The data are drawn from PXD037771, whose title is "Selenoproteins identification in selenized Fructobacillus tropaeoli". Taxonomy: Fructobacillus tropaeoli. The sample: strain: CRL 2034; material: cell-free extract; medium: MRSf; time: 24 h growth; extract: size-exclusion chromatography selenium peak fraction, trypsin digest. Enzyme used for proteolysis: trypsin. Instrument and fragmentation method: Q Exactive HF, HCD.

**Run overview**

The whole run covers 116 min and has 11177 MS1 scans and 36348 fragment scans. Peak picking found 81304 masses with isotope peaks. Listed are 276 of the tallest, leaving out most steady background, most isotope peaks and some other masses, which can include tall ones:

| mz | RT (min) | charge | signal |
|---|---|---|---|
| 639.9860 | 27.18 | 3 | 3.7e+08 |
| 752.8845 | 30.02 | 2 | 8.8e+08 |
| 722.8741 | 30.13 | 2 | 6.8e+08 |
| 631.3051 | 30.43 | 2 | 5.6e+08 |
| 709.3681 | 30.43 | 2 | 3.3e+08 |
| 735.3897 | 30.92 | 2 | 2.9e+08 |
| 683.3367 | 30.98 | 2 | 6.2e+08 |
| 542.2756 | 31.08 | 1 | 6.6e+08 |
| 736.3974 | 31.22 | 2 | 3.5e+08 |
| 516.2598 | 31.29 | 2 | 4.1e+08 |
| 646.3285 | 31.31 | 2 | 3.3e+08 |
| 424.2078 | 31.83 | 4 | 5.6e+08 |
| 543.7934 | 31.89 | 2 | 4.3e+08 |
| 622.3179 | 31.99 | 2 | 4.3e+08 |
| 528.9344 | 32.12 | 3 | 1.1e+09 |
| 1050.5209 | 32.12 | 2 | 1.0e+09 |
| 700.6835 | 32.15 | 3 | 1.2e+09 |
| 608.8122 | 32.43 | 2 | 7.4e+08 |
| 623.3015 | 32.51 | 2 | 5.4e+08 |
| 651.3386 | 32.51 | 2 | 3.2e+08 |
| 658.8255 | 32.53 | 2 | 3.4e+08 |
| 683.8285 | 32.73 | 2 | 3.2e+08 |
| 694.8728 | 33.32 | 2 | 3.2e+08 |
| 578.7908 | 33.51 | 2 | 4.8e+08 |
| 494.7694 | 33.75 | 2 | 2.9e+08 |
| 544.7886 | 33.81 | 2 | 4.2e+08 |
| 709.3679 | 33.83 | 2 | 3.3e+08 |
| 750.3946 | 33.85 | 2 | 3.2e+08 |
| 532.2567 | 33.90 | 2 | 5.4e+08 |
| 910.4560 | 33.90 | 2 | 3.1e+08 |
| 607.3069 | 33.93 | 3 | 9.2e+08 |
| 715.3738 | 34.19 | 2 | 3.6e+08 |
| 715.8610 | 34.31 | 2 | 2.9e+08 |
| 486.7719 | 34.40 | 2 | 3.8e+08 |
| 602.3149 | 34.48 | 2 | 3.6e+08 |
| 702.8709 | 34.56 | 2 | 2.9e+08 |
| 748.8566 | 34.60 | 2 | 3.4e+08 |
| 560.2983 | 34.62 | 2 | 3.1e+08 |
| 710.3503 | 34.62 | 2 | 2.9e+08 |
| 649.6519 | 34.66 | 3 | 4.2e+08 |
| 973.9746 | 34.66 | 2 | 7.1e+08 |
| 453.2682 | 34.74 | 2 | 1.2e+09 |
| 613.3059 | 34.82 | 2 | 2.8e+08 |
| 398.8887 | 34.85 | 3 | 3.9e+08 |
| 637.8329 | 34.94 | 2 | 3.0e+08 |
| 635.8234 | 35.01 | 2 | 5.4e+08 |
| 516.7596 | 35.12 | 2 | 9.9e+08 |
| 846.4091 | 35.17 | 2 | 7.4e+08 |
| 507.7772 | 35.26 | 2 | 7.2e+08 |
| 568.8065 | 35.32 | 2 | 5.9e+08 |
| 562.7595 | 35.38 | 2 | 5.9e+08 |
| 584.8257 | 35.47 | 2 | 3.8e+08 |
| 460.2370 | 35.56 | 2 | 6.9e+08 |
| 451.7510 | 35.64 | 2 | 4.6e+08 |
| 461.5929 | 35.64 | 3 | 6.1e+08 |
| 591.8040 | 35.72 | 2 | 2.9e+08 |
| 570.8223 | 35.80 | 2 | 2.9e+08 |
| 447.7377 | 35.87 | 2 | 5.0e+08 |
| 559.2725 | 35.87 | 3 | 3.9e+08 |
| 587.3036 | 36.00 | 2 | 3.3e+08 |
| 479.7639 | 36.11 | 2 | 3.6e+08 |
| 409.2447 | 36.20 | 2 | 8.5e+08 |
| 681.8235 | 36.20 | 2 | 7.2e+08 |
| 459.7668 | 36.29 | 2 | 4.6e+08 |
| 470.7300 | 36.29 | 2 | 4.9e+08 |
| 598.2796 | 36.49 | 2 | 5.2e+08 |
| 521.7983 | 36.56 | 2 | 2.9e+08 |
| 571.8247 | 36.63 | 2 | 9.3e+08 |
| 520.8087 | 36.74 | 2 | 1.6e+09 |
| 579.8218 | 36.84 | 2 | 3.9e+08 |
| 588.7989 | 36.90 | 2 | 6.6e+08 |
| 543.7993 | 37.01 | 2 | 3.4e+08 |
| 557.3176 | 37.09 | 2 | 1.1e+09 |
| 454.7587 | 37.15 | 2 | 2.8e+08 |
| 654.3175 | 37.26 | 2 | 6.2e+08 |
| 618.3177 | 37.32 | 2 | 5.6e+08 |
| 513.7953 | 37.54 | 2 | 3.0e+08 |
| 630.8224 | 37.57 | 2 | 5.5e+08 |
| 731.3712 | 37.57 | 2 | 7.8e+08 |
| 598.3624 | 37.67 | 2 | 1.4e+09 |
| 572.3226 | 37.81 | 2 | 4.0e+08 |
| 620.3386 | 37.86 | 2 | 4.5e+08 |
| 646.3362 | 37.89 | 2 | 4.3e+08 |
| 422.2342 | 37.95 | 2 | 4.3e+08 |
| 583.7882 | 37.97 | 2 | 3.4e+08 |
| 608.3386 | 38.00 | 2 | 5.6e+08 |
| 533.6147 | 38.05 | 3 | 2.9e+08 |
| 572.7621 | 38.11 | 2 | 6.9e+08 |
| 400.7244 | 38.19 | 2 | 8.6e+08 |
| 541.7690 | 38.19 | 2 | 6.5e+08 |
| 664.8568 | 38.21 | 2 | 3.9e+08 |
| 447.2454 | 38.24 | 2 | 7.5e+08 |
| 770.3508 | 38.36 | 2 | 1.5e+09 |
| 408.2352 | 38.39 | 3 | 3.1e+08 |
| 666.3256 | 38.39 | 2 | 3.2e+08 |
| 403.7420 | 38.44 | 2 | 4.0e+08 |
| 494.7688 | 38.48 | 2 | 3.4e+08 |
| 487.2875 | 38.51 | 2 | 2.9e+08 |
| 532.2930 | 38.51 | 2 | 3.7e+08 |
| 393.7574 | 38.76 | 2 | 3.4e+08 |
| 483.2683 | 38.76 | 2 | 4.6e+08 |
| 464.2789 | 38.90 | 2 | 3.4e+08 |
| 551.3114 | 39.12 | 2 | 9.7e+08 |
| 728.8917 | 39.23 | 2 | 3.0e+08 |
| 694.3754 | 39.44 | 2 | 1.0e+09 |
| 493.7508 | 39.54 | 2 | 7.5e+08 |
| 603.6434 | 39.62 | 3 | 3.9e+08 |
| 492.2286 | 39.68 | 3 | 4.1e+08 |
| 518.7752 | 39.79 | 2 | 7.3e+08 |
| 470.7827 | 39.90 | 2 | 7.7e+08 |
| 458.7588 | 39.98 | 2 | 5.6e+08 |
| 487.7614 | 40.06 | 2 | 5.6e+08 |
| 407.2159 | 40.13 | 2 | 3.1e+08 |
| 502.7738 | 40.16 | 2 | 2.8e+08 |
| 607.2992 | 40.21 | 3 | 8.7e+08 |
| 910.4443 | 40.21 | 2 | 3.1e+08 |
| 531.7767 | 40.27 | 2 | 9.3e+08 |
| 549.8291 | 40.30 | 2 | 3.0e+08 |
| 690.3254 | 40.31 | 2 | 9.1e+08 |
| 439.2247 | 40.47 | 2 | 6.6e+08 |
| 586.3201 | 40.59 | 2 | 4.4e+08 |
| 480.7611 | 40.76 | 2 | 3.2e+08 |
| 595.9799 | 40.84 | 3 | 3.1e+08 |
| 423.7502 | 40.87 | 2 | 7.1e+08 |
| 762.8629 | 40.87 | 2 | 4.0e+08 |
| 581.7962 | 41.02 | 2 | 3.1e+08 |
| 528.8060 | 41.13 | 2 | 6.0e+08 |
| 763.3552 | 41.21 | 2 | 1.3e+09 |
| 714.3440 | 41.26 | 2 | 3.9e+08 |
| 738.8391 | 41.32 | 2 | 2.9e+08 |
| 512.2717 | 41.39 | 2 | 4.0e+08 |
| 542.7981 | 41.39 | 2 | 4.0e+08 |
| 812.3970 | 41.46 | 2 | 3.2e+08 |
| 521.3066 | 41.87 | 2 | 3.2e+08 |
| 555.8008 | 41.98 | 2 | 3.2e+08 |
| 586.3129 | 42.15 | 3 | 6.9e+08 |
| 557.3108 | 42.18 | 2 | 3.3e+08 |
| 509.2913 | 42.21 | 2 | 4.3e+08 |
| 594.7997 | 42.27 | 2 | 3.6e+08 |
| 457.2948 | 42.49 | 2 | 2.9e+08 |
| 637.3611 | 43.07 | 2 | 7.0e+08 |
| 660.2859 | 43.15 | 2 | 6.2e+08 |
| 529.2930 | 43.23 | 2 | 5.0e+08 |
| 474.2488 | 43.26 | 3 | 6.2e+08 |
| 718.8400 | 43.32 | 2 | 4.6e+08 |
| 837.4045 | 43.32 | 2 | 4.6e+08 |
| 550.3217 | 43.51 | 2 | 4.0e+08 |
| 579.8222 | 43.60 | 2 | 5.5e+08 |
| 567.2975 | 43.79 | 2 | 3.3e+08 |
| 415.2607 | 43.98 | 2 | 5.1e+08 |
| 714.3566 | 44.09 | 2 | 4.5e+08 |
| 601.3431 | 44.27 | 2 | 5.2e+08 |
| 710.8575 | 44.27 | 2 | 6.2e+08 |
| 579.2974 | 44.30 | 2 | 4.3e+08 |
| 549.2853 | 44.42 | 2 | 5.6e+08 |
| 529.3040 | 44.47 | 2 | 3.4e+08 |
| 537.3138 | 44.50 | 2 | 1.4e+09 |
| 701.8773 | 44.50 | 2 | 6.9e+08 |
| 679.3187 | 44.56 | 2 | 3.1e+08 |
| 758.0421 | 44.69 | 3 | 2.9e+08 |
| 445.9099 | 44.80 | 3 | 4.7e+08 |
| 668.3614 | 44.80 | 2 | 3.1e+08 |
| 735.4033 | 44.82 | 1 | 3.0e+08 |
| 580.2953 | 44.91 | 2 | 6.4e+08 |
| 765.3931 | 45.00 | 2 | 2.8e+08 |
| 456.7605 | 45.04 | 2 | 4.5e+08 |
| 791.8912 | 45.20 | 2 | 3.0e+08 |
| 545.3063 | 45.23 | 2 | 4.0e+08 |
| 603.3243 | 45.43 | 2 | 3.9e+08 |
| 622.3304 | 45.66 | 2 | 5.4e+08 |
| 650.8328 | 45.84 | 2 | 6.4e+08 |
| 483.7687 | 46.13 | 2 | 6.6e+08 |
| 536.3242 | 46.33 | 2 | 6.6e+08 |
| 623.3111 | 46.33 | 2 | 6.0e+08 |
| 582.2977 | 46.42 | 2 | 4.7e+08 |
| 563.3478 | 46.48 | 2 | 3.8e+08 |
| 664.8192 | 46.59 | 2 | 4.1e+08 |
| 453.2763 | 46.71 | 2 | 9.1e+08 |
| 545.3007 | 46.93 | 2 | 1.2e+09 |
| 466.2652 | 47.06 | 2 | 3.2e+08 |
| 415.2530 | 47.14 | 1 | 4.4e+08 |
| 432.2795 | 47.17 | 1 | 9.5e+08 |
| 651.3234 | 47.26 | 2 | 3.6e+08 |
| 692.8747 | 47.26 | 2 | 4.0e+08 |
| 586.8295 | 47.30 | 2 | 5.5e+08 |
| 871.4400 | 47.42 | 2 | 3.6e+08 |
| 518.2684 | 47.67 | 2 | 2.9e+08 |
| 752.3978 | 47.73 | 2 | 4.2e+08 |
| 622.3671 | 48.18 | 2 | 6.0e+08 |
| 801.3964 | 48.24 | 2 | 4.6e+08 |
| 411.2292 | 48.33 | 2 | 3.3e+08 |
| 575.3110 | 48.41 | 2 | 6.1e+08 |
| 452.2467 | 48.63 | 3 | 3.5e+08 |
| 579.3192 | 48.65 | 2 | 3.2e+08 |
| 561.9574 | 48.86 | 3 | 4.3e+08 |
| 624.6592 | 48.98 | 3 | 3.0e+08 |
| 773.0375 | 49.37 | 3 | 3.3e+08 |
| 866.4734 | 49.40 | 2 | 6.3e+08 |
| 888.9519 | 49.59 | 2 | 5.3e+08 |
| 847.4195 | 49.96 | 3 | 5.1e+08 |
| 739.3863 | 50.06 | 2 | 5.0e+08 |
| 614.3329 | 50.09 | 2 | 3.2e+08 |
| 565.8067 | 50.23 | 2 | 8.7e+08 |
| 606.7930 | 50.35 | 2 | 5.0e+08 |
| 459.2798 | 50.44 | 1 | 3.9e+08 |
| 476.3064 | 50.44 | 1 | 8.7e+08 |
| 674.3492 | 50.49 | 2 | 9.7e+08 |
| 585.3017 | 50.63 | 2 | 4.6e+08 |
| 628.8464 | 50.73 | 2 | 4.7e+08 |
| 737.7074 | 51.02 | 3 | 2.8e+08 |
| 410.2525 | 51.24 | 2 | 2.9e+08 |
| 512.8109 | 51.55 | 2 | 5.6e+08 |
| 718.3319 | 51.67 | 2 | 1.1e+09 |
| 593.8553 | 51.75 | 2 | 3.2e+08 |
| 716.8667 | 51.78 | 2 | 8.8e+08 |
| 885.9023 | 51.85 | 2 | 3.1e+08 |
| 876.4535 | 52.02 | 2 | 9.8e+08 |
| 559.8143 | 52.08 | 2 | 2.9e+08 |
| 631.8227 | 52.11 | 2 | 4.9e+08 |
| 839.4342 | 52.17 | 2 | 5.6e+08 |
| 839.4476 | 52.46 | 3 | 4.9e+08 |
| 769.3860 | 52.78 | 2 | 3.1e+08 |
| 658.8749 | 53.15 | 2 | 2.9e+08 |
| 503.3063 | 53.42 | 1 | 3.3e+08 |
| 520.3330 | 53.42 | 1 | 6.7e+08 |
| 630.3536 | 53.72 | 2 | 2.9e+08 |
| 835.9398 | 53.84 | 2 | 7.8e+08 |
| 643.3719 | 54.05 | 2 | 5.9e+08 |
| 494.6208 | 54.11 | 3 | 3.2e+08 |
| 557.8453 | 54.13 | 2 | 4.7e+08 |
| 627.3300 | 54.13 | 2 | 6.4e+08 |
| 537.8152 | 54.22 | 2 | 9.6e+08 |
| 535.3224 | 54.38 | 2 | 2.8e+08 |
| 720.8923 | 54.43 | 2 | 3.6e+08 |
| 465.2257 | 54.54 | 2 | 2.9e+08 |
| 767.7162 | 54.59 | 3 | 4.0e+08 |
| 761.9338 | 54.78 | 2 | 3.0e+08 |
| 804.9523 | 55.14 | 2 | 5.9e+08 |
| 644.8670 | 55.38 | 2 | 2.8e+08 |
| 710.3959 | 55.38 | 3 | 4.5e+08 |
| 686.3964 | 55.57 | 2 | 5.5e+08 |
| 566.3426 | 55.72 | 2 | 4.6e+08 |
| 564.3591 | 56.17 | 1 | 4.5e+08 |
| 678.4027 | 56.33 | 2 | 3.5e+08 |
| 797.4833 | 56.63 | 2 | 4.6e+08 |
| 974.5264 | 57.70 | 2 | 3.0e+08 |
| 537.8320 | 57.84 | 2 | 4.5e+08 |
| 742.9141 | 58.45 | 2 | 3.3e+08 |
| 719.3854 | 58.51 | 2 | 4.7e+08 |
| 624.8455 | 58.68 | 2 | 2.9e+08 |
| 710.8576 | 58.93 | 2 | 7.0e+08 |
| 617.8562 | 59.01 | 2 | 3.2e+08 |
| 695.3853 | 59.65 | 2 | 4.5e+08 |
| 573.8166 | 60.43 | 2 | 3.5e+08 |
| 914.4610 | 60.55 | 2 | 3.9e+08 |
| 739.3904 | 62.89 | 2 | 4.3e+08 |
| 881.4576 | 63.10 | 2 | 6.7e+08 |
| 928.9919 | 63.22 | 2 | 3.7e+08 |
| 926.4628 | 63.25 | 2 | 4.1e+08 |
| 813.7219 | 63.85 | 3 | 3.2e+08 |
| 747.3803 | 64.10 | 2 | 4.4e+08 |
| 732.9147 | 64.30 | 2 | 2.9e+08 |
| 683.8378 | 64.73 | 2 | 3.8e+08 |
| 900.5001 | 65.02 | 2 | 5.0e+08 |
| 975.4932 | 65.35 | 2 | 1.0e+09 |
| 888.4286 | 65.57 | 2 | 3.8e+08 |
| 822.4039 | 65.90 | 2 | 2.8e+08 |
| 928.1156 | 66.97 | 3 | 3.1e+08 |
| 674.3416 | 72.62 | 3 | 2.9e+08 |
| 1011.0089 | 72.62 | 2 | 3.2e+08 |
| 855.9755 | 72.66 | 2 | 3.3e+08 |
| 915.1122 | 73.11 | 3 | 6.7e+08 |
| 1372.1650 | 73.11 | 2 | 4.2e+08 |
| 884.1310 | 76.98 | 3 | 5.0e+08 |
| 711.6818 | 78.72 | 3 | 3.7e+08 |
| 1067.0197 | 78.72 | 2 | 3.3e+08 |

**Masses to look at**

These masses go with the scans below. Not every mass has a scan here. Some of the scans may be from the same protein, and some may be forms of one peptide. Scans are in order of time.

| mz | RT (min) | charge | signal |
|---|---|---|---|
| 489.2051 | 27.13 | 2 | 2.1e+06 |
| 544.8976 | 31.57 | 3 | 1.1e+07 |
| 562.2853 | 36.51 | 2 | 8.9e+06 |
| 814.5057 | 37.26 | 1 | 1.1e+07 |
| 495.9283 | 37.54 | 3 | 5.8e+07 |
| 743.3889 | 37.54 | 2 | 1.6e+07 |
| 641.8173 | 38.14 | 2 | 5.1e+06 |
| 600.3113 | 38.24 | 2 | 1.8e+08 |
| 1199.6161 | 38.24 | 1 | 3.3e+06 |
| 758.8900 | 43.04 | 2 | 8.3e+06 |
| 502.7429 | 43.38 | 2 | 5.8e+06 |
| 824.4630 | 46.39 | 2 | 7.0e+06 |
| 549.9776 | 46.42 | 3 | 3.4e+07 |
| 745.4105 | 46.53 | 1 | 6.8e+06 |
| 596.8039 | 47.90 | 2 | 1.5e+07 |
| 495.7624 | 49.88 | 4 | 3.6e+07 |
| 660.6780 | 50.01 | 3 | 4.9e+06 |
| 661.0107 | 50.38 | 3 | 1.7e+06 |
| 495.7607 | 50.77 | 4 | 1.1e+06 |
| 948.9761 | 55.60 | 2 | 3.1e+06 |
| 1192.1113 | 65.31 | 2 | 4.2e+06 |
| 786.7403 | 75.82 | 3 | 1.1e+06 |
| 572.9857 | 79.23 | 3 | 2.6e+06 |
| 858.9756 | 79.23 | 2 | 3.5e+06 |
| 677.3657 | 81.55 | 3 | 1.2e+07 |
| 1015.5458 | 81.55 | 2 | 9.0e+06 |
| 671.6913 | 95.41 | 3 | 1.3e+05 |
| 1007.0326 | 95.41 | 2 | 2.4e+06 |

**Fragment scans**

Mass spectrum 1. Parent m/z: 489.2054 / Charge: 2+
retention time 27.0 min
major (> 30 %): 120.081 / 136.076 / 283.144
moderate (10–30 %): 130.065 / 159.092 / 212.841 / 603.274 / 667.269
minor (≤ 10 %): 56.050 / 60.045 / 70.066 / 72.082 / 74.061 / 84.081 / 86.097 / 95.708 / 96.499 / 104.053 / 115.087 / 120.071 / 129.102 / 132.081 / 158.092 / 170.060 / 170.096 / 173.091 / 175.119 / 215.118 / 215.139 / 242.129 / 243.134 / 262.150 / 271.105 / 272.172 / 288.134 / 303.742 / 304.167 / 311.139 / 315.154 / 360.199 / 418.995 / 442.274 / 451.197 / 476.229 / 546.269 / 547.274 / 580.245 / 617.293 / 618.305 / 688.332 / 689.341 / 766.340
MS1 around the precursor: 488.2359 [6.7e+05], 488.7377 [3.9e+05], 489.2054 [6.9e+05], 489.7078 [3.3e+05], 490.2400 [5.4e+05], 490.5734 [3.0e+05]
Likeliest peptide: FYSEM(+15.99)ER
ID confidence: 99%
Annotated peaks:
mz,ion
120.08,immonium F
136.08,immonium Y
283.14,a2
603.27,y5-CH4SO
667.27,y5
175.12,y1
104.05,immonium M
766.34,y6-CH4SO
580.25,y4
451.20,y3
158.09,y1-NH3
311.14,b2
304.17,y2
60.05,immonium S

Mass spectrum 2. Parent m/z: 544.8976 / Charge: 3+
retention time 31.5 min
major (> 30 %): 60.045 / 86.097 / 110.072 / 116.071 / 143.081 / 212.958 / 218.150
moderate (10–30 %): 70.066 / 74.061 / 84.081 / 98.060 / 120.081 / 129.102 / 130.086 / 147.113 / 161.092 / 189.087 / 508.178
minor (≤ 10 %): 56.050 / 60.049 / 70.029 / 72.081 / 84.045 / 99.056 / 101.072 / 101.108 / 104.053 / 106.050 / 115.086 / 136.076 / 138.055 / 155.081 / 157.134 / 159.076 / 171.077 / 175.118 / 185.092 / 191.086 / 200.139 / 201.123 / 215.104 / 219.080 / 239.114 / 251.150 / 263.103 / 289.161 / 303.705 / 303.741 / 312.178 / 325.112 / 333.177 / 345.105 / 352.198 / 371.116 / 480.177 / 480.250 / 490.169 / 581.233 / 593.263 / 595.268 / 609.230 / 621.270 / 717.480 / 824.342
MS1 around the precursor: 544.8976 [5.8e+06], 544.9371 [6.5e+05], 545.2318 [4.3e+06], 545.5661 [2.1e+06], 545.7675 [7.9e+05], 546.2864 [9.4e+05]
Likeliest peptide: not identified

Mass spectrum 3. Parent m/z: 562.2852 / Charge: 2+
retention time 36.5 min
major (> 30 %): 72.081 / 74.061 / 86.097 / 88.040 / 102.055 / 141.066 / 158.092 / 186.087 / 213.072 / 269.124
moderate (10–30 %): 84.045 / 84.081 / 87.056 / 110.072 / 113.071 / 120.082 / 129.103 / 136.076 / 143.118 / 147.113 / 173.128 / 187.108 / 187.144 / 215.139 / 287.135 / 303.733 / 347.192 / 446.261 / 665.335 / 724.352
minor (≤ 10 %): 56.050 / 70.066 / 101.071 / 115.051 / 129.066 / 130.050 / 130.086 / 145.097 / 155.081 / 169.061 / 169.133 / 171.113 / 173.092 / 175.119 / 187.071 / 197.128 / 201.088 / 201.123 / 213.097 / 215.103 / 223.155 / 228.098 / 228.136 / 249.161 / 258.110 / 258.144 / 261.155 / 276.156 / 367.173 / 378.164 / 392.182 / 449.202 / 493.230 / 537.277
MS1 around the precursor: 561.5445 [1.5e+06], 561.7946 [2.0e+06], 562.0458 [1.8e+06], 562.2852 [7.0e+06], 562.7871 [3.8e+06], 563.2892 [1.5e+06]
Likeliest peptide: NATIYDVAEK
ID confidence: 99%
Annotated peaks:
mz,ion
86.10,immonium L/I
158.09,a2
74.06,immonium T
186.09,b2
88.04,immonium D
269.12,b3-H2O
72.08,immonium V
102.06,immonium E
187.11,int. DV-CO
84.08,immonium K-NH3
187.14,int. TI-CO
84.05,immonium E-H2O
724.35,y6
347.19,y3
147.11,y1
129.10,y1-H2O
446.26,y4
87.06,a1
136.08,immonium Y
143.12,int. VA-CO
215.14,int. TI
287.14,b3
197.13,int. TI-H2O
392.18,int. IYD
215.10,int. DV
173.09,int. AT
276.16,y2
169.06,b2-NH3
378.16,int. YDV
201.09,int. AE
258.14,y2-H2O
130.09,y1-NH3
493.23,int. TIYD
449.20,int. YDVA
145.10,int. AT-CO
171.11,int. VA
155.08,int. AT-H2O

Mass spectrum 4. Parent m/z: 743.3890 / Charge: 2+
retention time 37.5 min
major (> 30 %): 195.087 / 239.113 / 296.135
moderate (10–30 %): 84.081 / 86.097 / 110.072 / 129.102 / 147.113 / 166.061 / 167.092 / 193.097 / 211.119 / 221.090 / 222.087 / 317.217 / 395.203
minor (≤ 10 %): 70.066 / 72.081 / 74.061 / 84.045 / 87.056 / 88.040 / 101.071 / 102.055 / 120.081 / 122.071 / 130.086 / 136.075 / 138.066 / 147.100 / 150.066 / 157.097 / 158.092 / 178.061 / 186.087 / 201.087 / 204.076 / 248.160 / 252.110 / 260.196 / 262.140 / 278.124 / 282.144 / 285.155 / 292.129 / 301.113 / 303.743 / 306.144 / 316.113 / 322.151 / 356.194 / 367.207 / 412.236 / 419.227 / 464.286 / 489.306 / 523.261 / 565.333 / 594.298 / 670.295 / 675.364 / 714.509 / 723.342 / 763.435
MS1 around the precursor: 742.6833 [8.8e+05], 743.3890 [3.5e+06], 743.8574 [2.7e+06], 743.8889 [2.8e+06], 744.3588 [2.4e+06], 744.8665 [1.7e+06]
Likeliest peptide: THGVQAEPTTFGLK
ID confidence: 99%
Annotated peaks:
mz,ion
239.11,b2
296.14,b3
195.09,int. HG
86.10,immonium L/I
129.10,y1-H2O
147.11,y1
395.20,b4
167.09,int. HG-CO
84.08,immonium K-NH3
110.07,immonium H
317.22,y3
211.12,a2
367.21,a4
120.08,immonium F
130.09,y1-NH3
763.44,y7
464.29,y4
72.08,immonium V
201.09,int. AE
523.26,b5
594.30,b6
260.20,y2
278.12,b3-H2O
70.07,immonium P
285.16,int. GVQ
565.33,y5
101.07,immonium Q
74.06,a1
102.06,immonium E
723.34,b7
419.23,int. TFGL
157.10,int. GV
356.19,int. GVQA
84.05,immonium E-H2O
306.14,int. TFG

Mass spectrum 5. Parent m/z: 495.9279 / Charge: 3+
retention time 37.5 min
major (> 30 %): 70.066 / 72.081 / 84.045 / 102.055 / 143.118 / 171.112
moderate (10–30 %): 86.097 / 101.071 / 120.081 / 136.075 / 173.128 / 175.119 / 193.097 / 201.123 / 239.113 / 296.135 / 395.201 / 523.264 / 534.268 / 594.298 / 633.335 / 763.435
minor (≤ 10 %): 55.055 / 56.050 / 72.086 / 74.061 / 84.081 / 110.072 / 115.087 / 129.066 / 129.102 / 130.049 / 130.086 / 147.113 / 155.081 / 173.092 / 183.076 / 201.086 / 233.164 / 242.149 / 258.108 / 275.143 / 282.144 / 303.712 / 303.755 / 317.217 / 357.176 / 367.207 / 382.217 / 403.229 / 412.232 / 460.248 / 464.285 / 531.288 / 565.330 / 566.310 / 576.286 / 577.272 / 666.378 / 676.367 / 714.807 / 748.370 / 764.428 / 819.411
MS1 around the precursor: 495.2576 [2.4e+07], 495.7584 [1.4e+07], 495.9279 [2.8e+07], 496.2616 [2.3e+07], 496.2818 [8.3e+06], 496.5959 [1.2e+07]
The same neutral mass as scan 4, in a different charge state and at about the same time. Shared peaks include that scan's b4, b5, b6, y1, y3, y4, y5 and y7.
Likeliest peptide: THGVQAEPTTFGLK
ID confidence: 99%
Annotated peaks:
mz,ion
72.08,immonium V
102.06,immonium E
84.05,immonium E-H2O
70.07,immonium P
101.07,immonium Q
239.11,b2
120.08,immonium F
763.44,y7
594.30,b6
296.14,b3
86.10,immonium L/I
523.26,b5
395.20,b4
129.10,y1-H2O
147.11,y1
317.22,y3
464.29,y4
84.08,immonium K-NH3
666.38,y6
565.33,y5
367.21,a4
74.06,y1++
382.22,y7++
130.09,y1-NH3
576.29,b6-H2O
110.07,immonium H
577.27,b6-NH3

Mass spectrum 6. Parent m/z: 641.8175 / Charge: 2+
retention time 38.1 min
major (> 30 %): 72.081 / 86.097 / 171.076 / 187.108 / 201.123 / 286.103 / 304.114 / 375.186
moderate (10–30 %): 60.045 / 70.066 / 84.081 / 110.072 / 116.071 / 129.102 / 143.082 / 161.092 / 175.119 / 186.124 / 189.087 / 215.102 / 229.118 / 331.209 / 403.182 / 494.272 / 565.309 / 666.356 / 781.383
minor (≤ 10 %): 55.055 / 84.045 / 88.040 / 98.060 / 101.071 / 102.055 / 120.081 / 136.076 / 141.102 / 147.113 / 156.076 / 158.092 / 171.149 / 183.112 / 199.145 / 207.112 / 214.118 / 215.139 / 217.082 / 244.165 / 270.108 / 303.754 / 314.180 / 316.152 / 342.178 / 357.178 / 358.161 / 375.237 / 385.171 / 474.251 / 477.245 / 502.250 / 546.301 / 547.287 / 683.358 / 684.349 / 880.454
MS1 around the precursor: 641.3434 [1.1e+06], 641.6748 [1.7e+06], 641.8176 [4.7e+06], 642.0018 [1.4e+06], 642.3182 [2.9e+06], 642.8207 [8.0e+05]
Likeliest peptide: STDVVDTAYGVR
ID confidence: 99%
Annotated peaks:
mz,ion
304.11,b3
72.08,immonium V
286.10,b3-H2O
171.08,b2-H2O
187.11,int. DV-CO
375.19,a4
403.18,b4
189.09,b2
161.09,a2
666.36,y6
175.12,y1
781.38,y7
215.10,int. DV
60.05,a1
331.21,y3
494.27,y4
565.31,y5
880.45,y8
385.17,b4-H2O
171.15,int. VV-CO
136.08,immonium Y
217.08,int. TD
502.25,b5
314.18,y3-NH3
316.15,int. TDV
199.15,int. VV
477.25,y4-NH3
88.04,immonium D
158.09,y1-NH3

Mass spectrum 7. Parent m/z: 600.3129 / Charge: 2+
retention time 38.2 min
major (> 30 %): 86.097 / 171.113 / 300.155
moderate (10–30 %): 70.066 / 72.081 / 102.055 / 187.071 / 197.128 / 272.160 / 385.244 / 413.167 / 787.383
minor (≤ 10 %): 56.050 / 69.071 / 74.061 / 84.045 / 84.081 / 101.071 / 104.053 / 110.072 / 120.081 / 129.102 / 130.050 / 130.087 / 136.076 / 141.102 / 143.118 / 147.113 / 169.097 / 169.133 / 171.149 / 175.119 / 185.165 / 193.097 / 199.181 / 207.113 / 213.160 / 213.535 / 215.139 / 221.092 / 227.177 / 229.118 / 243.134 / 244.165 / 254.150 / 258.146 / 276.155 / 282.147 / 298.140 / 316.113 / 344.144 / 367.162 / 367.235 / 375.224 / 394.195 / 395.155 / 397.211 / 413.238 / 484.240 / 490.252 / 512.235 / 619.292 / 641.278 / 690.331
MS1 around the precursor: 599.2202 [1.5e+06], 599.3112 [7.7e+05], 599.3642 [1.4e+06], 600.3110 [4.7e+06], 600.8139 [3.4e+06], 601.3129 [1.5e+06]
Likeliest peptide: LGEIPAEDVEK
ID confidence: 99%
Annotated peaks:
mz,ion
300.16,b3
86.10,immonium L/I
171.11,b2
102.06,immonium E
787.38,y7
413.17,int. PAED
70.07,immonium P
272.16,a3
385.24,a4
72.08,immonium V
187.07,int. GE
215.14,int. EI-CO
394.20,y7++
512.24,int. PAEDV
243.13,int. EI
129.10,y1-H2O
147.11,y1
143.12,a2
375.22,y3
84.08,immonium K-NH3
490.25,y4
298.14,int. PAE
413.24,b4
169.10,int. PA
641.28,int. PAEDVE
84.05,immonium E-H2O
619.29,y5
276.16,y2
690.33,y6
130.09,y1-NH3
258.15,y2-H2O
141.10,int. PA-CO
316.11,int. AED
344.14,int. EDV
229.12,int. VE
397.21,int. GEIP
282.15,b3-H2O

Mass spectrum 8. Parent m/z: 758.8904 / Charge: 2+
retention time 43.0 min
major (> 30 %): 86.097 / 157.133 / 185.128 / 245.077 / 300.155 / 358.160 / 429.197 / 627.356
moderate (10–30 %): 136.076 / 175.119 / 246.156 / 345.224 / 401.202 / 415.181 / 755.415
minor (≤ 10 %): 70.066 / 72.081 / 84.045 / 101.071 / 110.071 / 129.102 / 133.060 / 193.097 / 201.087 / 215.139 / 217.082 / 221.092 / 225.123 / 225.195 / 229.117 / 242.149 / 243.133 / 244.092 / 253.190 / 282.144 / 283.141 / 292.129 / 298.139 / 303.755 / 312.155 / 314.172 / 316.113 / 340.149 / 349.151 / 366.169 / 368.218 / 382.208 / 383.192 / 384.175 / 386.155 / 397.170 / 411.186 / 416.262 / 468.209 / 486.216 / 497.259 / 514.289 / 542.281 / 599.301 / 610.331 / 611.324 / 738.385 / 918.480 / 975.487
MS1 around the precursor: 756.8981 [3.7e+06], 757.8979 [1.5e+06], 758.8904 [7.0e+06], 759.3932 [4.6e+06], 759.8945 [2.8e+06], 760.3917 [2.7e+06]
Likeliest peptide: AIDELGYQPNAVAR
ID confidence: 99%
Annotated peaks:
mz,ion
627.36,y6
157.13,a2
245.08,int. DE
86.10,immonium L/I
429.20,b4
300.16,b3
185.13,b2
358.16,int. IDE
246.16,y2
136.08,immonium Y
175.12,y1
401.20,a4
755.42,y7
345.22,y3
415.18,int. DELG
514.29,a5
229.12,int. ID
217.08,int. DE-CO
101.07,immonium Q
72.08,immonium V
340.15,int. IDE-H2O
292.13,int. YQ
411.19,b4-H2O
416.26,y4
283.14,int. PNA
243.13,int. EL
610.33,y6-NH3
221.09,int. GY
70.07,immonium P
193.10,int. GY-CO
738.39,y7-NH3
382.21,int. PNAV
349.15,int. GYQ
599.30,b6
215.14,int. EL-CO
84.05,immonium E-H2O
242.15,int. AVA
282.14,b3-H2O
918.48,y8
542.28,b5
225.12,int. EL-H2O

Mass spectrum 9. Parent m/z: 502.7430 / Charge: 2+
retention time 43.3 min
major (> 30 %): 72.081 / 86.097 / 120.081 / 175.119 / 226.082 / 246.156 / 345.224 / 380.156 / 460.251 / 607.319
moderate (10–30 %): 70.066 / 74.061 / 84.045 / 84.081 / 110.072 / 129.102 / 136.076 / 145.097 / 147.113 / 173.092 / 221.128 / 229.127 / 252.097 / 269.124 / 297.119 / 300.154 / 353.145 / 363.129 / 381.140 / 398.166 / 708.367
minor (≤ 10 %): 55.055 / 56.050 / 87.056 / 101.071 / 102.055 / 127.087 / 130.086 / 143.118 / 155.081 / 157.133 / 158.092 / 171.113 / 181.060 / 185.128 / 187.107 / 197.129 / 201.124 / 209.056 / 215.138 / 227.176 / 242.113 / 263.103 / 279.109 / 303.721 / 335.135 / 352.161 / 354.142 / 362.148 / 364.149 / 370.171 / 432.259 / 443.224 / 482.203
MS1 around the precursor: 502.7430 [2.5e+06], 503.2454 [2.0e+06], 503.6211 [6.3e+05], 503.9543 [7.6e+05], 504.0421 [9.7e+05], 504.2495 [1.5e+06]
Likeliest peptide: (-17.03)-QNATFDVAR
ID confidence: 99%
Annotated peaks:
mz,ion
460.25,y4
607.32,y5
345.22,y3
72.08,immonium V
175.12,y1
246.16,y2
120.08,immonium F
380.16,b4-H2O
226.08,b2
74.06,immonium T
297.12,b3
84.05,a1
398.17,b4
145.10,int. AT-CO
708.37,y6
269.12,a3
381.14,b4-NH3
173.09,int. AT
229.13,y2-NH3
158.09,y1-NH3
143.12,int. VA-CO
364.15,int. TFD
155.08,int. AT-H2O
171.11,int. VA
87.06,immonium N
101.07,immonium Q
370.17,a4
209.06,b2-NH3
263.10,int. FD
279.11,b3-H2O
443.22,y4-NH3

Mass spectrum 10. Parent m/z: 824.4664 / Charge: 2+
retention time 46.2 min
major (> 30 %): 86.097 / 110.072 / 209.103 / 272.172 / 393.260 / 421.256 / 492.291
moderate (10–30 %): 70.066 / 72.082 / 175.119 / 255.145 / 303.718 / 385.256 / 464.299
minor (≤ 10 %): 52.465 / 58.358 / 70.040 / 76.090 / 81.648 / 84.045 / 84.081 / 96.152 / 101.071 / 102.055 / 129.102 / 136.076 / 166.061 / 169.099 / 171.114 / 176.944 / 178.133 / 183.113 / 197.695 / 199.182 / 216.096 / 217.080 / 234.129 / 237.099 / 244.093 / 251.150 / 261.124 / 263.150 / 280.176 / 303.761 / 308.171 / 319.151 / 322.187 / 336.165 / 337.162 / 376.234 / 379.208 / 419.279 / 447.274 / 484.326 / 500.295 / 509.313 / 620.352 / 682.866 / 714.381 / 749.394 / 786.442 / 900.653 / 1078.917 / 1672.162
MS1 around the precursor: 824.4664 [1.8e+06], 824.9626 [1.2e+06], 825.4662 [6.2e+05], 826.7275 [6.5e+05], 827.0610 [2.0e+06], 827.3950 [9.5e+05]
Likeliest peptide: LGLHAQEISSQVLPR
ID confidence: 99%
Annotated peaks:
mz,ion
110.07,immonium H
86.10,immonium L/I
421.26,b4
393.26,a4
272.17,y2
492.29,b5
209.10,int. HA
70.07,immonium P
72.08,immonium V
464.30,a5
385.26,y3
255.15,y2-NH3
175.12,y1
379.21,int. GLHA
308.17,int. GLH
682.87,y12++
786.44,y7
251.15,int. LH
620.35,b6
749.39,b7
101.07,immonium Q
484.33,y4
171.11,b2
337.16,int. HAQ
102.06,immonium E
216.10,int. SQ
84.05,immonium E-H2O
322.19,int. LHA

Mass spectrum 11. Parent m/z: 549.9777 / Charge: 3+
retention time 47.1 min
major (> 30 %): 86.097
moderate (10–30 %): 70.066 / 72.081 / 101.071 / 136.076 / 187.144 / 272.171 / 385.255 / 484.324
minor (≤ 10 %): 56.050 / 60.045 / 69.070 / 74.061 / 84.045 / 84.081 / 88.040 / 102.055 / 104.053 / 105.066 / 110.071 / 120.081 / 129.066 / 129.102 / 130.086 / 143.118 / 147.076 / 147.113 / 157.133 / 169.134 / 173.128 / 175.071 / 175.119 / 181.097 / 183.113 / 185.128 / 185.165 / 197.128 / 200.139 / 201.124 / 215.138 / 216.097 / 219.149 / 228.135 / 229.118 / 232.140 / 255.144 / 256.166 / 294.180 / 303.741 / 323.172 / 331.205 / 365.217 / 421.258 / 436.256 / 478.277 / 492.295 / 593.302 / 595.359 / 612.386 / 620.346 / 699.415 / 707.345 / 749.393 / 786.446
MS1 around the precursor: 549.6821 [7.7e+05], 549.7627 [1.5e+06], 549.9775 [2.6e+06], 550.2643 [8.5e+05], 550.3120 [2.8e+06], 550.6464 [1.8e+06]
Same neutral mass as scan 10, at another charge. Shared peaks include scan 10's b5, b6, b7, y1, y2, y3, y4 and y7.
Likeliest peptide: LGLHAQEISSQVLPR
ID confidence: 99%
Annotated peaks:
mz,ion
86.10,immonium L/I
72.08,immonium V
484.32,y4
70.07,immonium P
385.26,y3
101.07,immonium Q
272.17,y2
84.05,immonium E-H2O
201.12,int. IS
60.05,immonium S
175.12,y1
183.11,int. IS-H2O
749.39,b7
102.06,immonium E
200.14,int. QV-CO
255.14,y2-NH3
110.07,immonium H
612.39,y5
216.10,int. SQ
786.45,y7
699.42,y6
620.35,b6
595.36,y5-NH3
492.30,b5
173.13,int. IS-CO
421.26,b4
143.12,a2
228.14,int. QV
175.07,int. SS
147.08,int. SS-CO

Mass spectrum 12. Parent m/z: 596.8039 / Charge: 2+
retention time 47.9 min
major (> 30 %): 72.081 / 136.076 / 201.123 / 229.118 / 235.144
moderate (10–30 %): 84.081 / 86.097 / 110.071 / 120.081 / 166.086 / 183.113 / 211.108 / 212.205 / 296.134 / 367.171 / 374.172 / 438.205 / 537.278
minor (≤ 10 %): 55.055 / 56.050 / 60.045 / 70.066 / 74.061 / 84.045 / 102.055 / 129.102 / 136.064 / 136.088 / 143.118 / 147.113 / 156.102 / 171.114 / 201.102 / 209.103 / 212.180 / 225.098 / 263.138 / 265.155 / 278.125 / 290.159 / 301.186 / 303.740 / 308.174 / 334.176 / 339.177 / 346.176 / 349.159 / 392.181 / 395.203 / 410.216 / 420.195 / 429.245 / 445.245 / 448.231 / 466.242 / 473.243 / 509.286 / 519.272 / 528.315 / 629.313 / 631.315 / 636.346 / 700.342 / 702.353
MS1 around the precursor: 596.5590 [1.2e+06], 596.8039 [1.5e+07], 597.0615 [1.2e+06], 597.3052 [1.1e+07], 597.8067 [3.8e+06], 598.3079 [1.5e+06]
Likeliest peptide: no confident match

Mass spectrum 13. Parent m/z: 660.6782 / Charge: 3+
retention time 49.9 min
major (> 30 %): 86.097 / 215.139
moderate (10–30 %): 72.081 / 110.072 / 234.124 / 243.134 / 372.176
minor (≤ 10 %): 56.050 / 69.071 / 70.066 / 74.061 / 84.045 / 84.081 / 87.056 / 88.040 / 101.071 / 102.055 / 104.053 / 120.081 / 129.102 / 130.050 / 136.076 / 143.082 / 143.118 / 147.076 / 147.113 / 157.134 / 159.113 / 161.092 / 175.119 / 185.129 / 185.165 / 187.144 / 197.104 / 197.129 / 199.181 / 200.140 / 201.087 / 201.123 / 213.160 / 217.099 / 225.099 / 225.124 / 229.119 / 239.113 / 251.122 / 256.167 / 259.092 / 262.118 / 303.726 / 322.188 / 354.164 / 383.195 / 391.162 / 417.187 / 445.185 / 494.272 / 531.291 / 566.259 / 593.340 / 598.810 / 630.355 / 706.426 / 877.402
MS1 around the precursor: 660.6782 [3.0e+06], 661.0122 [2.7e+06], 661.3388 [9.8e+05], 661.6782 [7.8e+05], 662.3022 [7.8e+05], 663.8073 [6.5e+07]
Likeliest peptide: IEEIEAVTHHDIVAFTR
ID confidence: 90%
Annotated peaks:
mz,ion
86.10,immonium L/I
215.14,a2
243.13,b2
110.07,immonium H
72.08,immonium V
372.18,b3
175.12,y1
120.08,immonium F
102.06,immonium E
259.09,int. EE
185.17,int. IV-CO
84.05,immonium E-H2O
354.16,b3-H2O
239.11,int. TH
201.09,int. EA
88.04,immonium D
74.06,immonium T
201.12,int. VT
213.16,int. IV
593.34,y5
494.27,y4
706.43,y6
598.81,y10++
229.12,int. DI
225.12,b2-H2O

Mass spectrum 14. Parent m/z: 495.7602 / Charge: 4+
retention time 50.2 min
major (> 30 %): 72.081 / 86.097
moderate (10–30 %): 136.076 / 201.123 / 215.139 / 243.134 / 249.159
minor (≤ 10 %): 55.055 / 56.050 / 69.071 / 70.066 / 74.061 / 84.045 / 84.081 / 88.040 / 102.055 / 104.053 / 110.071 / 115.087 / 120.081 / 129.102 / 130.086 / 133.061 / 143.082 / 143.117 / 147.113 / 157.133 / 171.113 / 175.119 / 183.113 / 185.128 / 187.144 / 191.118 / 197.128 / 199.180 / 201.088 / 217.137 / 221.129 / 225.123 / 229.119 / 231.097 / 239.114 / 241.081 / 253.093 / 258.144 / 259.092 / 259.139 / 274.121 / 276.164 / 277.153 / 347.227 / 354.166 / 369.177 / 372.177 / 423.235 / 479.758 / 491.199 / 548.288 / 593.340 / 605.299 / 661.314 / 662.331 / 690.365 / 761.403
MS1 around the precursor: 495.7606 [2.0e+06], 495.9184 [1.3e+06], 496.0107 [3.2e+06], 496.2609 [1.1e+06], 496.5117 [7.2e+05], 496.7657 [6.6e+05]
The same neutral mass as scan 13, at another charge and at about the same time. The peaks in common include scan 13's b2, b3, y1 and y5.
Likeliest peptide: IEEIEAVTHHDIVAFTR
ID confidence: 99%
Annotated peaks:
mz,ion
86.10,immonium L/I
72.08,immonium V
201.12,int. VT
215.14,a2
243.13,b2
102.06,immonium E
423.24,y3
110.07,immonium H
120.08,immonium F
372.18,b3
229.12,int. DI
175.12,y1
84.05,immonium E-H2O
259.09,int. EE
593.34,y5
276.16,y2
239.11,int. TH
354.17,b3-H2O
74.06,immonium T
231.10,int. EE-CO
143.12,int. AV-CO
259.14,y2-NH3
183.11,int. VT-H2O
241.08,int. EE-H2O
491.20,int. THHD
171.11,int. AV
225.12,b2-H2O
88.04,immonium D
201.09,int. EA
479.76,y8++
253.09,int. HD
548.29,y9++

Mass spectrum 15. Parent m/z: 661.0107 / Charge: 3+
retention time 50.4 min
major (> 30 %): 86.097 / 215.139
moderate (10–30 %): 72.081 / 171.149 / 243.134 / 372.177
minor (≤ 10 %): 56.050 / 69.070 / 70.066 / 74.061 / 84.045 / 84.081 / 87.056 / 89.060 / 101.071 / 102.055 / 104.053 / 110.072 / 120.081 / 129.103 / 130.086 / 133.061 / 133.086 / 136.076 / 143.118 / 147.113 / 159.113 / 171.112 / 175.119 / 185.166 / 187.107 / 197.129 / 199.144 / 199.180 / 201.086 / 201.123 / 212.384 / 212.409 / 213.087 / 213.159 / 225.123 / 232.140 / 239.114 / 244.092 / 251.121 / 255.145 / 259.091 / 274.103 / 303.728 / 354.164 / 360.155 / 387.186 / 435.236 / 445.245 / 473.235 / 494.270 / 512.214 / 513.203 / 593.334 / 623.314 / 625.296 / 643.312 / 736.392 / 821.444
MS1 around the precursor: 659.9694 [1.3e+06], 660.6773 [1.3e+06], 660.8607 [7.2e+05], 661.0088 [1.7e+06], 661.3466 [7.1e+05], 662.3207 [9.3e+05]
Likeliest peptide: IEEIEAVTHHDIVAFTR isolated at M+1
ID confidence: 50%
Not ruled out: something else (prob. 50%)
Annotated peaks:
mz,ion
86.10,immonium L/I
215.14,a2
72.08,immonium V
243.13,b2
372.18,b3
110.07,immonium H
175.12,y1
120.08,immonium F
102.06,immonium E
84.05,immonium E-H2O
259.09,int. EE
354.16,b3-H2O
239.11,int. TH
185.17,int. IV-CO
74.06,immonium T
201.12,int. VT
201.09,int. EA
171.11,int. AV
593.33,y5
143.12,int. AV-CO
213.16,int. IV
494.27,y4
225.12,b2-H2O
821.44,y7

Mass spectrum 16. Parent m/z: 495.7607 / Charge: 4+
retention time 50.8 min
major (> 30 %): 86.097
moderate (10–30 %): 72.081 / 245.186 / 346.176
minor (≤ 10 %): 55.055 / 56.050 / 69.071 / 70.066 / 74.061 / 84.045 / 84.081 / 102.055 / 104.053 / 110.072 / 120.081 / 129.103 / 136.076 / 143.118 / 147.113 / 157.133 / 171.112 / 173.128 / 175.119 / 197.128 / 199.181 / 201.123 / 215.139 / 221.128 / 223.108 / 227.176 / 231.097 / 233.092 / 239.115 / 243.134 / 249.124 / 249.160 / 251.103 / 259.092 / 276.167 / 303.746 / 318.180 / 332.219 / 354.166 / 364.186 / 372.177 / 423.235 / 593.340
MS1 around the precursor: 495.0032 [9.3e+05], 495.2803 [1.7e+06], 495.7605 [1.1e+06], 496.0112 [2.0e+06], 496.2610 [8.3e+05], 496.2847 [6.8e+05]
The same neutral mass as scan 13, in a different charge state. The peaks in common include that scan's b2, b3, y1 and y5.
Likeliest peptide: IEEIEAVTHHDIVAFTR
ID confidence: 90%
Annotated peaks:
mz,ion
86.10,immonium L/I
72.08,immonium V
201.12,int. VT
215.14,a2
243.13,b2
120.08,immonium F
110.07,immonium H
102.06,immonium E
423.24,y3
74.06,immonium T
221.13,int. FT-CO
372.18,b3
84.05,immonium E-H2O
175.12,y1
593.34,y5
259.09,int. EE
173.13,int. VT-CO
239.12,int. TH
276.17,y2
354.17,b3-H2O
171.11,int. AV
143.12,int. AV-CO
249.12,int. FT
231.10,int. EE-CO
318.18,int. VAF

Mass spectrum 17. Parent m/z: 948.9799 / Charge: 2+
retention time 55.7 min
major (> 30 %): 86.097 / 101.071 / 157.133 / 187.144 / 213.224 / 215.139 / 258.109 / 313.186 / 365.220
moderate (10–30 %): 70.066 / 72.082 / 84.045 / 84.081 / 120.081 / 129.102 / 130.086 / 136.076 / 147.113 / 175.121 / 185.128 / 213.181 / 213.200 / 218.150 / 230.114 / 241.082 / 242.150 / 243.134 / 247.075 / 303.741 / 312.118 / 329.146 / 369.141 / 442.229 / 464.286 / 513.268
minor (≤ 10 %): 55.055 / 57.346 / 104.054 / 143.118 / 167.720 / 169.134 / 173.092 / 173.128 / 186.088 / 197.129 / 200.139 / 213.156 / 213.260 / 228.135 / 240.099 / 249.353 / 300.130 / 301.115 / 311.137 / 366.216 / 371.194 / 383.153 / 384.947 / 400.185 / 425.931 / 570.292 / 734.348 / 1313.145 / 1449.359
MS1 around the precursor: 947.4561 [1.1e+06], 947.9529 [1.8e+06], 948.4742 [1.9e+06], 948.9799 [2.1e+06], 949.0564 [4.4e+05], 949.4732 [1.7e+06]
Likeliest peptide: ALQEAGIDYDDQLVFAK isolated at M+1
ID confidence: 90%
Annotated peaks:
mz,ion
101.07,immonium Q
86.10,immonium L/I
157.13,a2
258.11,int. EAG
365.22,y3
313.19,b3
147.11,y1
84.05,immonium E-H2O
185.13,b2
129.10,y1-H2O
442.23,b4
329.15,int. QEA
464.29,y4
120.08,immonium F
218.15,y2
72.08,immonium V
84.08,immonium K-NH3
242.15,int. AGI
513.27,b5
130.09,y1-NH3
136.08,immonium Y
200.14,y2-H2O
240.10,int. EAG-H2O
371.19,int. LQE
570.29,b6
311.14,int. QEA-H2O

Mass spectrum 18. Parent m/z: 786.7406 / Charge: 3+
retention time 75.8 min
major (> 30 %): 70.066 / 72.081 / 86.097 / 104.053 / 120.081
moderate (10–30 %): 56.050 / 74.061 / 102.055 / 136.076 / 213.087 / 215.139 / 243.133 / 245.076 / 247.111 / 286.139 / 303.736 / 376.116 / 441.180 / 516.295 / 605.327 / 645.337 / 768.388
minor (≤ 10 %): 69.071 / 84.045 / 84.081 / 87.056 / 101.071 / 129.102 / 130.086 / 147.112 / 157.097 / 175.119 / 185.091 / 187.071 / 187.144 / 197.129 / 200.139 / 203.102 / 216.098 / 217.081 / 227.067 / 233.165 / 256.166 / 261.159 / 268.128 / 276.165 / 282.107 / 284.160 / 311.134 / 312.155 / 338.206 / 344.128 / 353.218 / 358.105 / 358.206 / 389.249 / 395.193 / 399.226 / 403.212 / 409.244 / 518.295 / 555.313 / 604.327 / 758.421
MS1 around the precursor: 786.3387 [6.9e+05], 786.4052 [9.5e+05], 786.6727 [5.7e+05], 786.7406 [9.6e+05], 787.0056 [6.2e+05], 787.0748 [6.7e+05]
Likeliest peptide: TTTIGVVMPDVTNIFYSELTR isolated at M+1
ID confidence: 85%
Not ruled out: something else (prob. 15%)
Annotated peaks:
mz,ion
86.10,immonium L/I
120.08,immonium F
72.08,immonium V
70.07,immonium P
104.05,immonium M
136.08,immonium Y
215.14,int. TI
286.14,b3-H2O
74.06,a1
102.06,immonium E
213.09,int. PD
768.39,y6
243.13,int. EL
605.33,y5
87.06,immonium N
312.16,int. PDV
185.09,b2-H2O
256.17,int. GVV
216.10,int. TN
399.23,b4-H2O
129.10,int. GV-CO
84.05,immonium E-H2O
187.14,int. TI-CO
233.17,int. IF-CO
344.13,int. MPD
389.25,y3
175.12,y1
261.16,int. IF
518.30,y4
276.17,y2
157.10,int. GV
217.08,int. SE
197.13,int. TI-H2O
203.10,b2
555.31,b6-H2O

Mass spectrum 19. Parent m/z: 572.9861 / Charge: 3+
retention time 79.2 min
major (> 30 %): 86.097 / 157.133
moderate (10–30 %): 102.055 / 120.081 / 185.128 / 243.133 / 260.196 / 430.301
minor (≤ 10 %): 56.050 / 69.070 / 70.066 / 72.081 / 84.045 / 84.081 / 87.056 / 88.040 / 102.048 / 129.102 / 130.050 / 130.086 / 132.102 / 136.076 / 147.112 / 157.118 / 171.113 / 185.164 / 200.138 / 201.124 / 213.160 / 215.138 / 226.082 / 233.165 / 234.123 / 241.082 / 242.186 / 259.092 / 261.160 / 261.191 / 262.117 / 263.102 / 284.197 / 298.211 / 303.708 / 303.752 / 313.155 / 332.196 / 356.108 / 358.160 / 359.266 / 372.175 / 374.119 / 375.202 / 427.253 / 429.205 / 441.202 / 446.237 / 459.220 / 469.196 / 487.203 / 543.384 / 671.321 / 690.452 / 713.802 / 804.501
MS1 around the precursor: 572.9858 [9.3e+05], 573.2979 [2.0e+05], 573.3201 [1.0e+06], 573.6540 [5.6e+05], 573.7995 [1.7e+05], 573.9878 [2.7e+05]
Likeliest peptide: AILEEDLENFIAVLK
ID confidence: 99%
Annotated peaks:
mz,ion
86.10,immonium L/I
157.13,a2
120.08,immonium F
102.06,immonium E
185.13,b2
430.30,y4
243.13,int. LE
260.20,y2
215.14,int. LE-CO
84.05,immonium E-H2O
87.06,immonium N
233.17,int. FI-CO
147.11,y1
543.38,y5
261.16,int. FI
72.08,immonium V
487.20,int. LEED
129.10,y1-H2O
359.27,y3
298.21,b3
671.32,b6
690.45,y6
130.09,y1-NH3
284.20,int. IAV
84.08,immonium K-NH3
356.11,int. EED-H2O
372.18,int. LEE
375.20,int. NFI
427.25,b4
242.19,y2-H2O
234.12,int. NF-CO
446.24,int. NFIA
332.20,int. FIA
374.12,int. EED
171.11,int. AV
88.04,immonium D
241.08,int. EE-H2O
185.16,int. VL-CO
213.16,int. VL
358.16,int. EDL
262.12,int. NF
804.50,y7
259.09,int. EE

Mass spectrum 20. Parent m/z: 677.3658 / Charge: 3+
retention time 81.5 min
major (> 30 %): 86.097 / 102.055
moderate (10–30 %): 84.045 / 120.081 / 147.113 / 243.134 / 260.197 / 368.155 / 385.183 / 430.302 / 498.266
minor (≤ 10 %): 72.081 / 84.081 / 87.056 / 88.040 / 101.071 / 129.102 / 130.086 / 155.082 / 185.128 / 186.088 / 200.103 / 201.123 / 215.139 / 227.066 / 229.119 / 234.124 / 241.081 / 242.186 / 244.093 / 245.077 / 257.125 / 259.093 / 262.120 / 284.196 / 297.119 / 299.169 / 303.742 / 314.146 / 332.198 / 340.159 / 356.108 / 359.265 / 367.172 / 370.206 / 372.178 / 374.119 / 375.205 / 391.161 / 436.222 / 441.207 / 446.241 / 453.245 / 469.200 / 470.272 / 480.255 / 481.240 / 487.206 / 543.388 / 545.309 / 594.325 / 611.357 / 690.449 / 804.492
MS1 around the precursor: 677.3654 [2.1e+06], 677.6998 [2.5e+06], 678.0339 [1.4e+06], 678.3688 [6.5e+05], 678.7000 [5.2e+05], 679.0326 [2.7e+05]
Compared with scan 19, the neutral mass is about 313.14 Da heavier. Shared peaks include that scan's y1, y2, y3, y4, y5, y6 and y7. Moved by the same mass: scan 19's b2 to 498.27 (b5 here).
Likeliest peptide: QANAILEEDLENFIAVLK
ID confidence: 99%
Annotated peaks:
mz,ion
86.10,immonium L/I
102.06,immonium E
260.20,y2
120.08,immonium F
147.11,y1
84.05,immonium E-H2O
430.30,y4
368.16,b4-NH3
385.18,b4
243.13,int. LE
498.27,b5
297.12,b3-NH3
481.24,b5-NH3
359.27,y3
201.12,int. DL-CO
129.10,y1-H2O
543.39,y5
87.06,immonium N
130.09,y1-NH3
84.08,immonium K-NH3
215.14,int. LE-CO
487.21,int. LEED
245.08,int. ED
367.17,b4-H2O
72.08,immonium V
241.08,int. EE-H2O
200.10,b2
356.11,int. EED-H2O
480.26,b5-H2O
101.07,a1
470.27,a5
227.07,int. ED-H2O
314.15,b3
804.49,y7
374.12,int. EED
299.17,int. NAI
690.45,y6
594.33,b6-NH3
185.13,int. AI
284.20,int. IAV
370.21,int. ANAI
88.04,immonium D
446.24,int. NFIA
375.21,int. NFI
257.13,int. ANA
244.09,int. EN
262.12,int. NF
186.09,int. AN
229.12,int. DL
259.09,int. EE
391.16,int. ENF
242.19,y2-H2O
234.12,int. NF-CO
332.20,int. FIA
372.18,int. LEE

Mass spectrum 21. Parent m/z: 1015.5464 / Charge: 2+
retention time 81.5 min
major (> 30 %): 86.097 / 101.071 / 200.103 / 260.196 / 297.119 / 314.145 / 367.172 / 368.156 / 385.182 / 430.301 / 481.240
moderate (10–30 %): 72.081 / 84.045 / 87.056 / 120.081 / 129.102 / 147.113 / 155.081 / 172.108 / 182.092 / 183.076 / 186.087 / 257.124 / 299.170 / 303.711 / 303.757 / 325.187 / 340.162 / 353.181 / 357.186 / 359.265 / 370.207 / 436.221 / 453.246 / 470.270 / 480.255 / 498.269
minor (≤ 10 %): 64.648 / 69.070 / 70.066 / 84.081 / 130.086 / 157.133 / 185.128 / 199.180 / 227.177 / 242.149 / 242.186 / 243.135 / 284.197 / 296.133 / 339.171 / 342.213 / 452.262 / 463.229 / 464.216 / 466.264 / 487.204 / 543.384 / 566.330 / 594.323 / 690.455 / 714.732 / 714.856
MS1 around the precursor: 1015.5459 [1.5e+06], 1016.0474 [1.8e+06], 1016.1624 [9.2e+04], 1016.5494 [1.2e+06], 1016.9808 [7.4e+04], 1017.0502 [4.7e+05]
Same neutral mass as scan 20, at another charge and at about the same time. Recurring here: scan 20's b4, b5, y1, y2, y3, y4, y5 and y6.
Likeliest peptide: QANAILEEDLENFIAVLK
ID confidence: 99%
Annotated peaks:
mz,ion
368.16,b4-NH3
297.12,b3-NH3
385.18,b4
86.10,immonium L/I
200.10,b2
367.17,b4-H2O
101.07,a1
430.30,y4
314.15,b3
260.20,y2
481.24,b5-NH3
186.09,int. AN
257.12,int. ANA
498.27,b5
147.11,y1
299.17,int. NAI
470.27,a5
172.11,a2
84.05,immonium E-H2O
129.10,y1-H2O
370.21,int. ANAI
480.26,b5-H2O
120.08,immonium F
183.08,b2-NH3
72.08,immonium V
359.27,y3
182.09,b2-H2O
357.19,a4
87.06,immonium N
296.13,b3-H2O
84.08,immonium K-NH3
543.38,y5
130.09,y1-NH3
690.46,y6
242.19,y2-H2O
243.14,int. LE
157.13,int. AI-CO
227.18,int. IL
199.18,int. IL-CO
487.20,int. LEED
185.13,int. AI
284.20,int. IAV
594.32,b6-NH3

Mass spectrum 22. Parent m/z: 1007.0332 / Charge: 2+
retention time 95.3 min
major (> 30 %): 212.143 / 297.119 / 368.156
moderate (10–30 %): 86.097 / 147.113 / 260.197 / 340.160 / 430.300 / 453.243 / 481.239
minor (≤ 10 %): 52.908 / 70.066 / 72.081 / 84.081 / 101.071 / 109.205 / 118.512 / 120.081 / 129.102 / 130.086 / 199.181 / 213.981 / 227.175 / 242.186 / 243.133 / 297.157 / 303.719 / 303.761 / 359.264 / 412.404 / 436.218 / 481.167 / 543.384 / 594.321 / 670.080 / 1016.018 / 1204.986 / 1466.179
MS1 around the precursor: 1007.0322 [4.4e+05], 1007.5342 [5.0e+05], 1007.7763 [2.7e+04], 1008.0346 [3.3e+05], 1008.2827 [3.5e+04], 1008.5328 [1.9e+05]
Against scan 20, this peptide measures about 17.02 Da lighter. Shared peaks include that scan's y1, y2, y3, y4 and y5. Shifted by that mass: that scan's b3 to 297.12, b4 to 368.16, b5 to 481.24.
Likeliest peptide: (-17.03)-QANAILEEDLENFIAVLK
ID confidence: 99%
Annotated peaks:
mz,ion
368.16,b4
297.12,b3
481.24,b5
86.10,immonium L/I
340.16,a4
260.20,y2
430.30,y4
453.24,a5
147.11,y1
129.10,y1-H2O
130.09,y1-NH3
359.26,y3
594.32,b6
72.08,immonium V
243.13,int. LE
84.08,immonium K-NH3
543.38,y5
227.18,int. IL
199.18,int. IL-CO
242.19,y2-H2O
120.08,immonium F
101.07,immonium Q

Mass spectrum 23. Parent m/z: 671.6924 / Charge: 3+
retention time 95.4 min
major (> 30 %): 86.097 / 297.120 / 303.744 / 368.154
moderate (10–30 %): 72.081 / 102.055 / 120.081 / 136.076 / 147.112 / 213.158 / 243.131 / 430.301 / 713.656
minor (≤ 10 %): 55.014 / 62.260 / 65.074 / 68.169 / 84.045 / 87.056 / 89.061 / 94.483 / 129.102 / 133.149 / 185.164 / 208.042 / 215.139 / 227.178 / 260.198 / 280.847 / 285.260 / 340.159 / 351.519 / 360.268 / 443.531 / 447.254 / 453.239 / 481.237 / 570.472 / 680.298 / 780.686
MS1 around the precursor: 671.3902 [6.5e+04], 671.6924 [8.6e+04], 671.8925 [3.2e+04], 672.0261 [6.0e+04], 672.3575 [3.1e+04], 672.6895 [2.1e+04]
The same neutral mass as scan 22, in a different charge state and at about the same time. Shared peaks include that scan's b3, b4, b5, y1, y2 and y4.
Likeliest peptide: (-17.03)-QANAILEEDLENFIAVLK
ID confidence: 90%
Annotated peaks:
mz,ion
86.10,immonium L/I
297.12,b3
368.15,b4
72.08,immonium V
213.16,int. VL
120.08,immonium F
147.11,y1
102.06,immonium E
430.30,y4
243.13,int. LE
481.24,b5
185.16,int. VL-CO
215.14,int. LE-CO
260.20,y2
129.10,y1-H2O
340.16,a4
87.06,immonium N
84.05,a1

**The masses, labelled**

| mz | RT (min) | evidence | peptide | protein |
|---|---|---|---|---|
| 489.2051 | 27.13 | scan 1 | FYSEM(+15.99)ER | Adenylosuccinate lyase (A0ABN9YIQ0) |
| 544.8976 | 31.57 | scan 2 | unknown | - |
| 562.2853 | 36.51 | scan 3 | NATIYDVAEK | LacI/PurR family (PurR) (A0ABM9MZ28) |
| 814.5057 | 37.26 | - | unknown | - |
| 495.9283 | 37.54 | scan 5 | THGVQAEPTTFGLK | Adenylosuccinate lyase (A0ABN9YIQ0) |
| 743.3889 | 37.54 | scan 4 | THGVQAEPTTFGLK | Adenylosuccinate lyase (A0ABN9YIQ0) |
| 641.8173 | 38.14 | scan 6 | STDVVDTAYGVR | Adenylosuccinate lyase (A0ABN9YIQ0) |
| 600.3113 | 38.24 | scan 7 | LGEIPAEDVEK | Adenylosuccinate lyase (A0ABN9YIQ0) |
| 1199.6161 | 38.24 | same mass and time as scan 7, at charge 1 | LGEIPAEDVEK | Adenylosuccinate lyase (A0ABN9YIQ0) |
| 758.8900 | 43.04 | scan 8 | AIDELGYQPNAVAR | LacI/PurR family (PurR) (A0ABM9MZ28) |
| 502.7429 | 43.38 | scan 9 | (-17.03)-QNATFDVAR | Adenylosuccinate lyase (A0ABN9YIQ0) |
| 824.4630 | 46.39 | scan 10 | LGLHAQEISSQVLPR | Adenylosuccinate lyase (A0ABN9YIQ0) |
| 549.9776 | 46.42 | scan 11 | LGLHAQEISSQVLPR | Adenylosuccinate lyase (A0ABN9YIQ0) |
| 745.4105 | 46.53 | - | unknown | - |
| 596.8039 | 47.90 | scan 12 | unknown | - |
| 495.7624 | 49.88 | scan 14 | IEEIEAVTHHDIVAFTR | Adenylosuccinate lyase (A0ABN9YIQ0) |
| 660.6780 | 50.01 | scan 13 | IEEIEAVTHHDIVAFTR | Adenylosuccinate lyase (A0ABN9YIQ0) |
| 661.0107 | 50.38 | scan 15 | IEEIEAVTHHDIVAFTR isolated at M+1 (only a guess) | Adenylosuccinate lyase (A0ABN9YIQ0), if the peptide is right |
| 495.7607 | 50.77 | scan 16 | IEEIEAVTHHDIVAFTR | Adenylosuccinate lyase (A0ABN9YIQ0) |
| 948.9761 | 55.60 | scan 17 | ALQEAGIDYDDQLVFAK isolated at M+1 | LacI/PurR family (PurR) (A0ABM9MZ28) |
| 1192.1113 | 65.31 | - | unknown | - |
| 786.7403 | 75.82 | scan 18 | TTTIGVVMPDVTNIFYSELTR isolated at M+1 | LacI/PurR family (PurR) (A0ABM9MZ28) |
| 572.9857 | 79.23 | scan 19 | AILEEDLENFIAVLK | Adenylosuccinate lyase (A0ABN9YIQ0) |
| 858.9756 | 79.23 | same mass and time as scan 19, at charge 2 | AILEEDLENFIAVLK | Adenylosuccinate lyase (A0ABN9YIQ0) |
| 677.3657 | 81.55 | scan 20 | QANAILEEDLENFIAVLK | Adenylosuccinate lyase (A0ABN9YIQ0) |
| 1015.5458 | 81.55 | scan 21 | QANAILEEDLENFIAVLK | Adenylosuccinate lyase (A0ABN9YIQ0) |
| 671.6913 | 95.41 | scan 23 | (-17.03)-QANAILEEDLENFIAVLK | Adenylosuccinate lyase (A0ABN9YIQ0) |
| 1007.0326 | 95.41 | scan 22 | (-17.03)-QANAILEEDLENFIAVLK | Adenylosuccinate lyase (A0ABN9YIQ0) |

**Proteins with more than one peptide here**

- Scans 1, 4, 5, 6, 7, 9, 10, 11, 13, 14, 16, 19, 20, 21, 22 and 23: 9 peptides of Adenylosuccinate lyase (R53137_KAKDMLNK_00058, A0ABN9YIQ0). These scans cover residues 37-47, 50-75, 94-105, 108-125, 140-153, 157-163 and 202-216 of its 432 residues. Scan 15 may belong here too.
- Scans 3, 8, 17 and 18: 4 peptides of LacI/PurR family (PurR) (R53137_KAKDMLNK_01277, A0ABM9MZ28). These scans cover residues 7-16, 45-58, 65-85 and 208-224 of its 337 residues.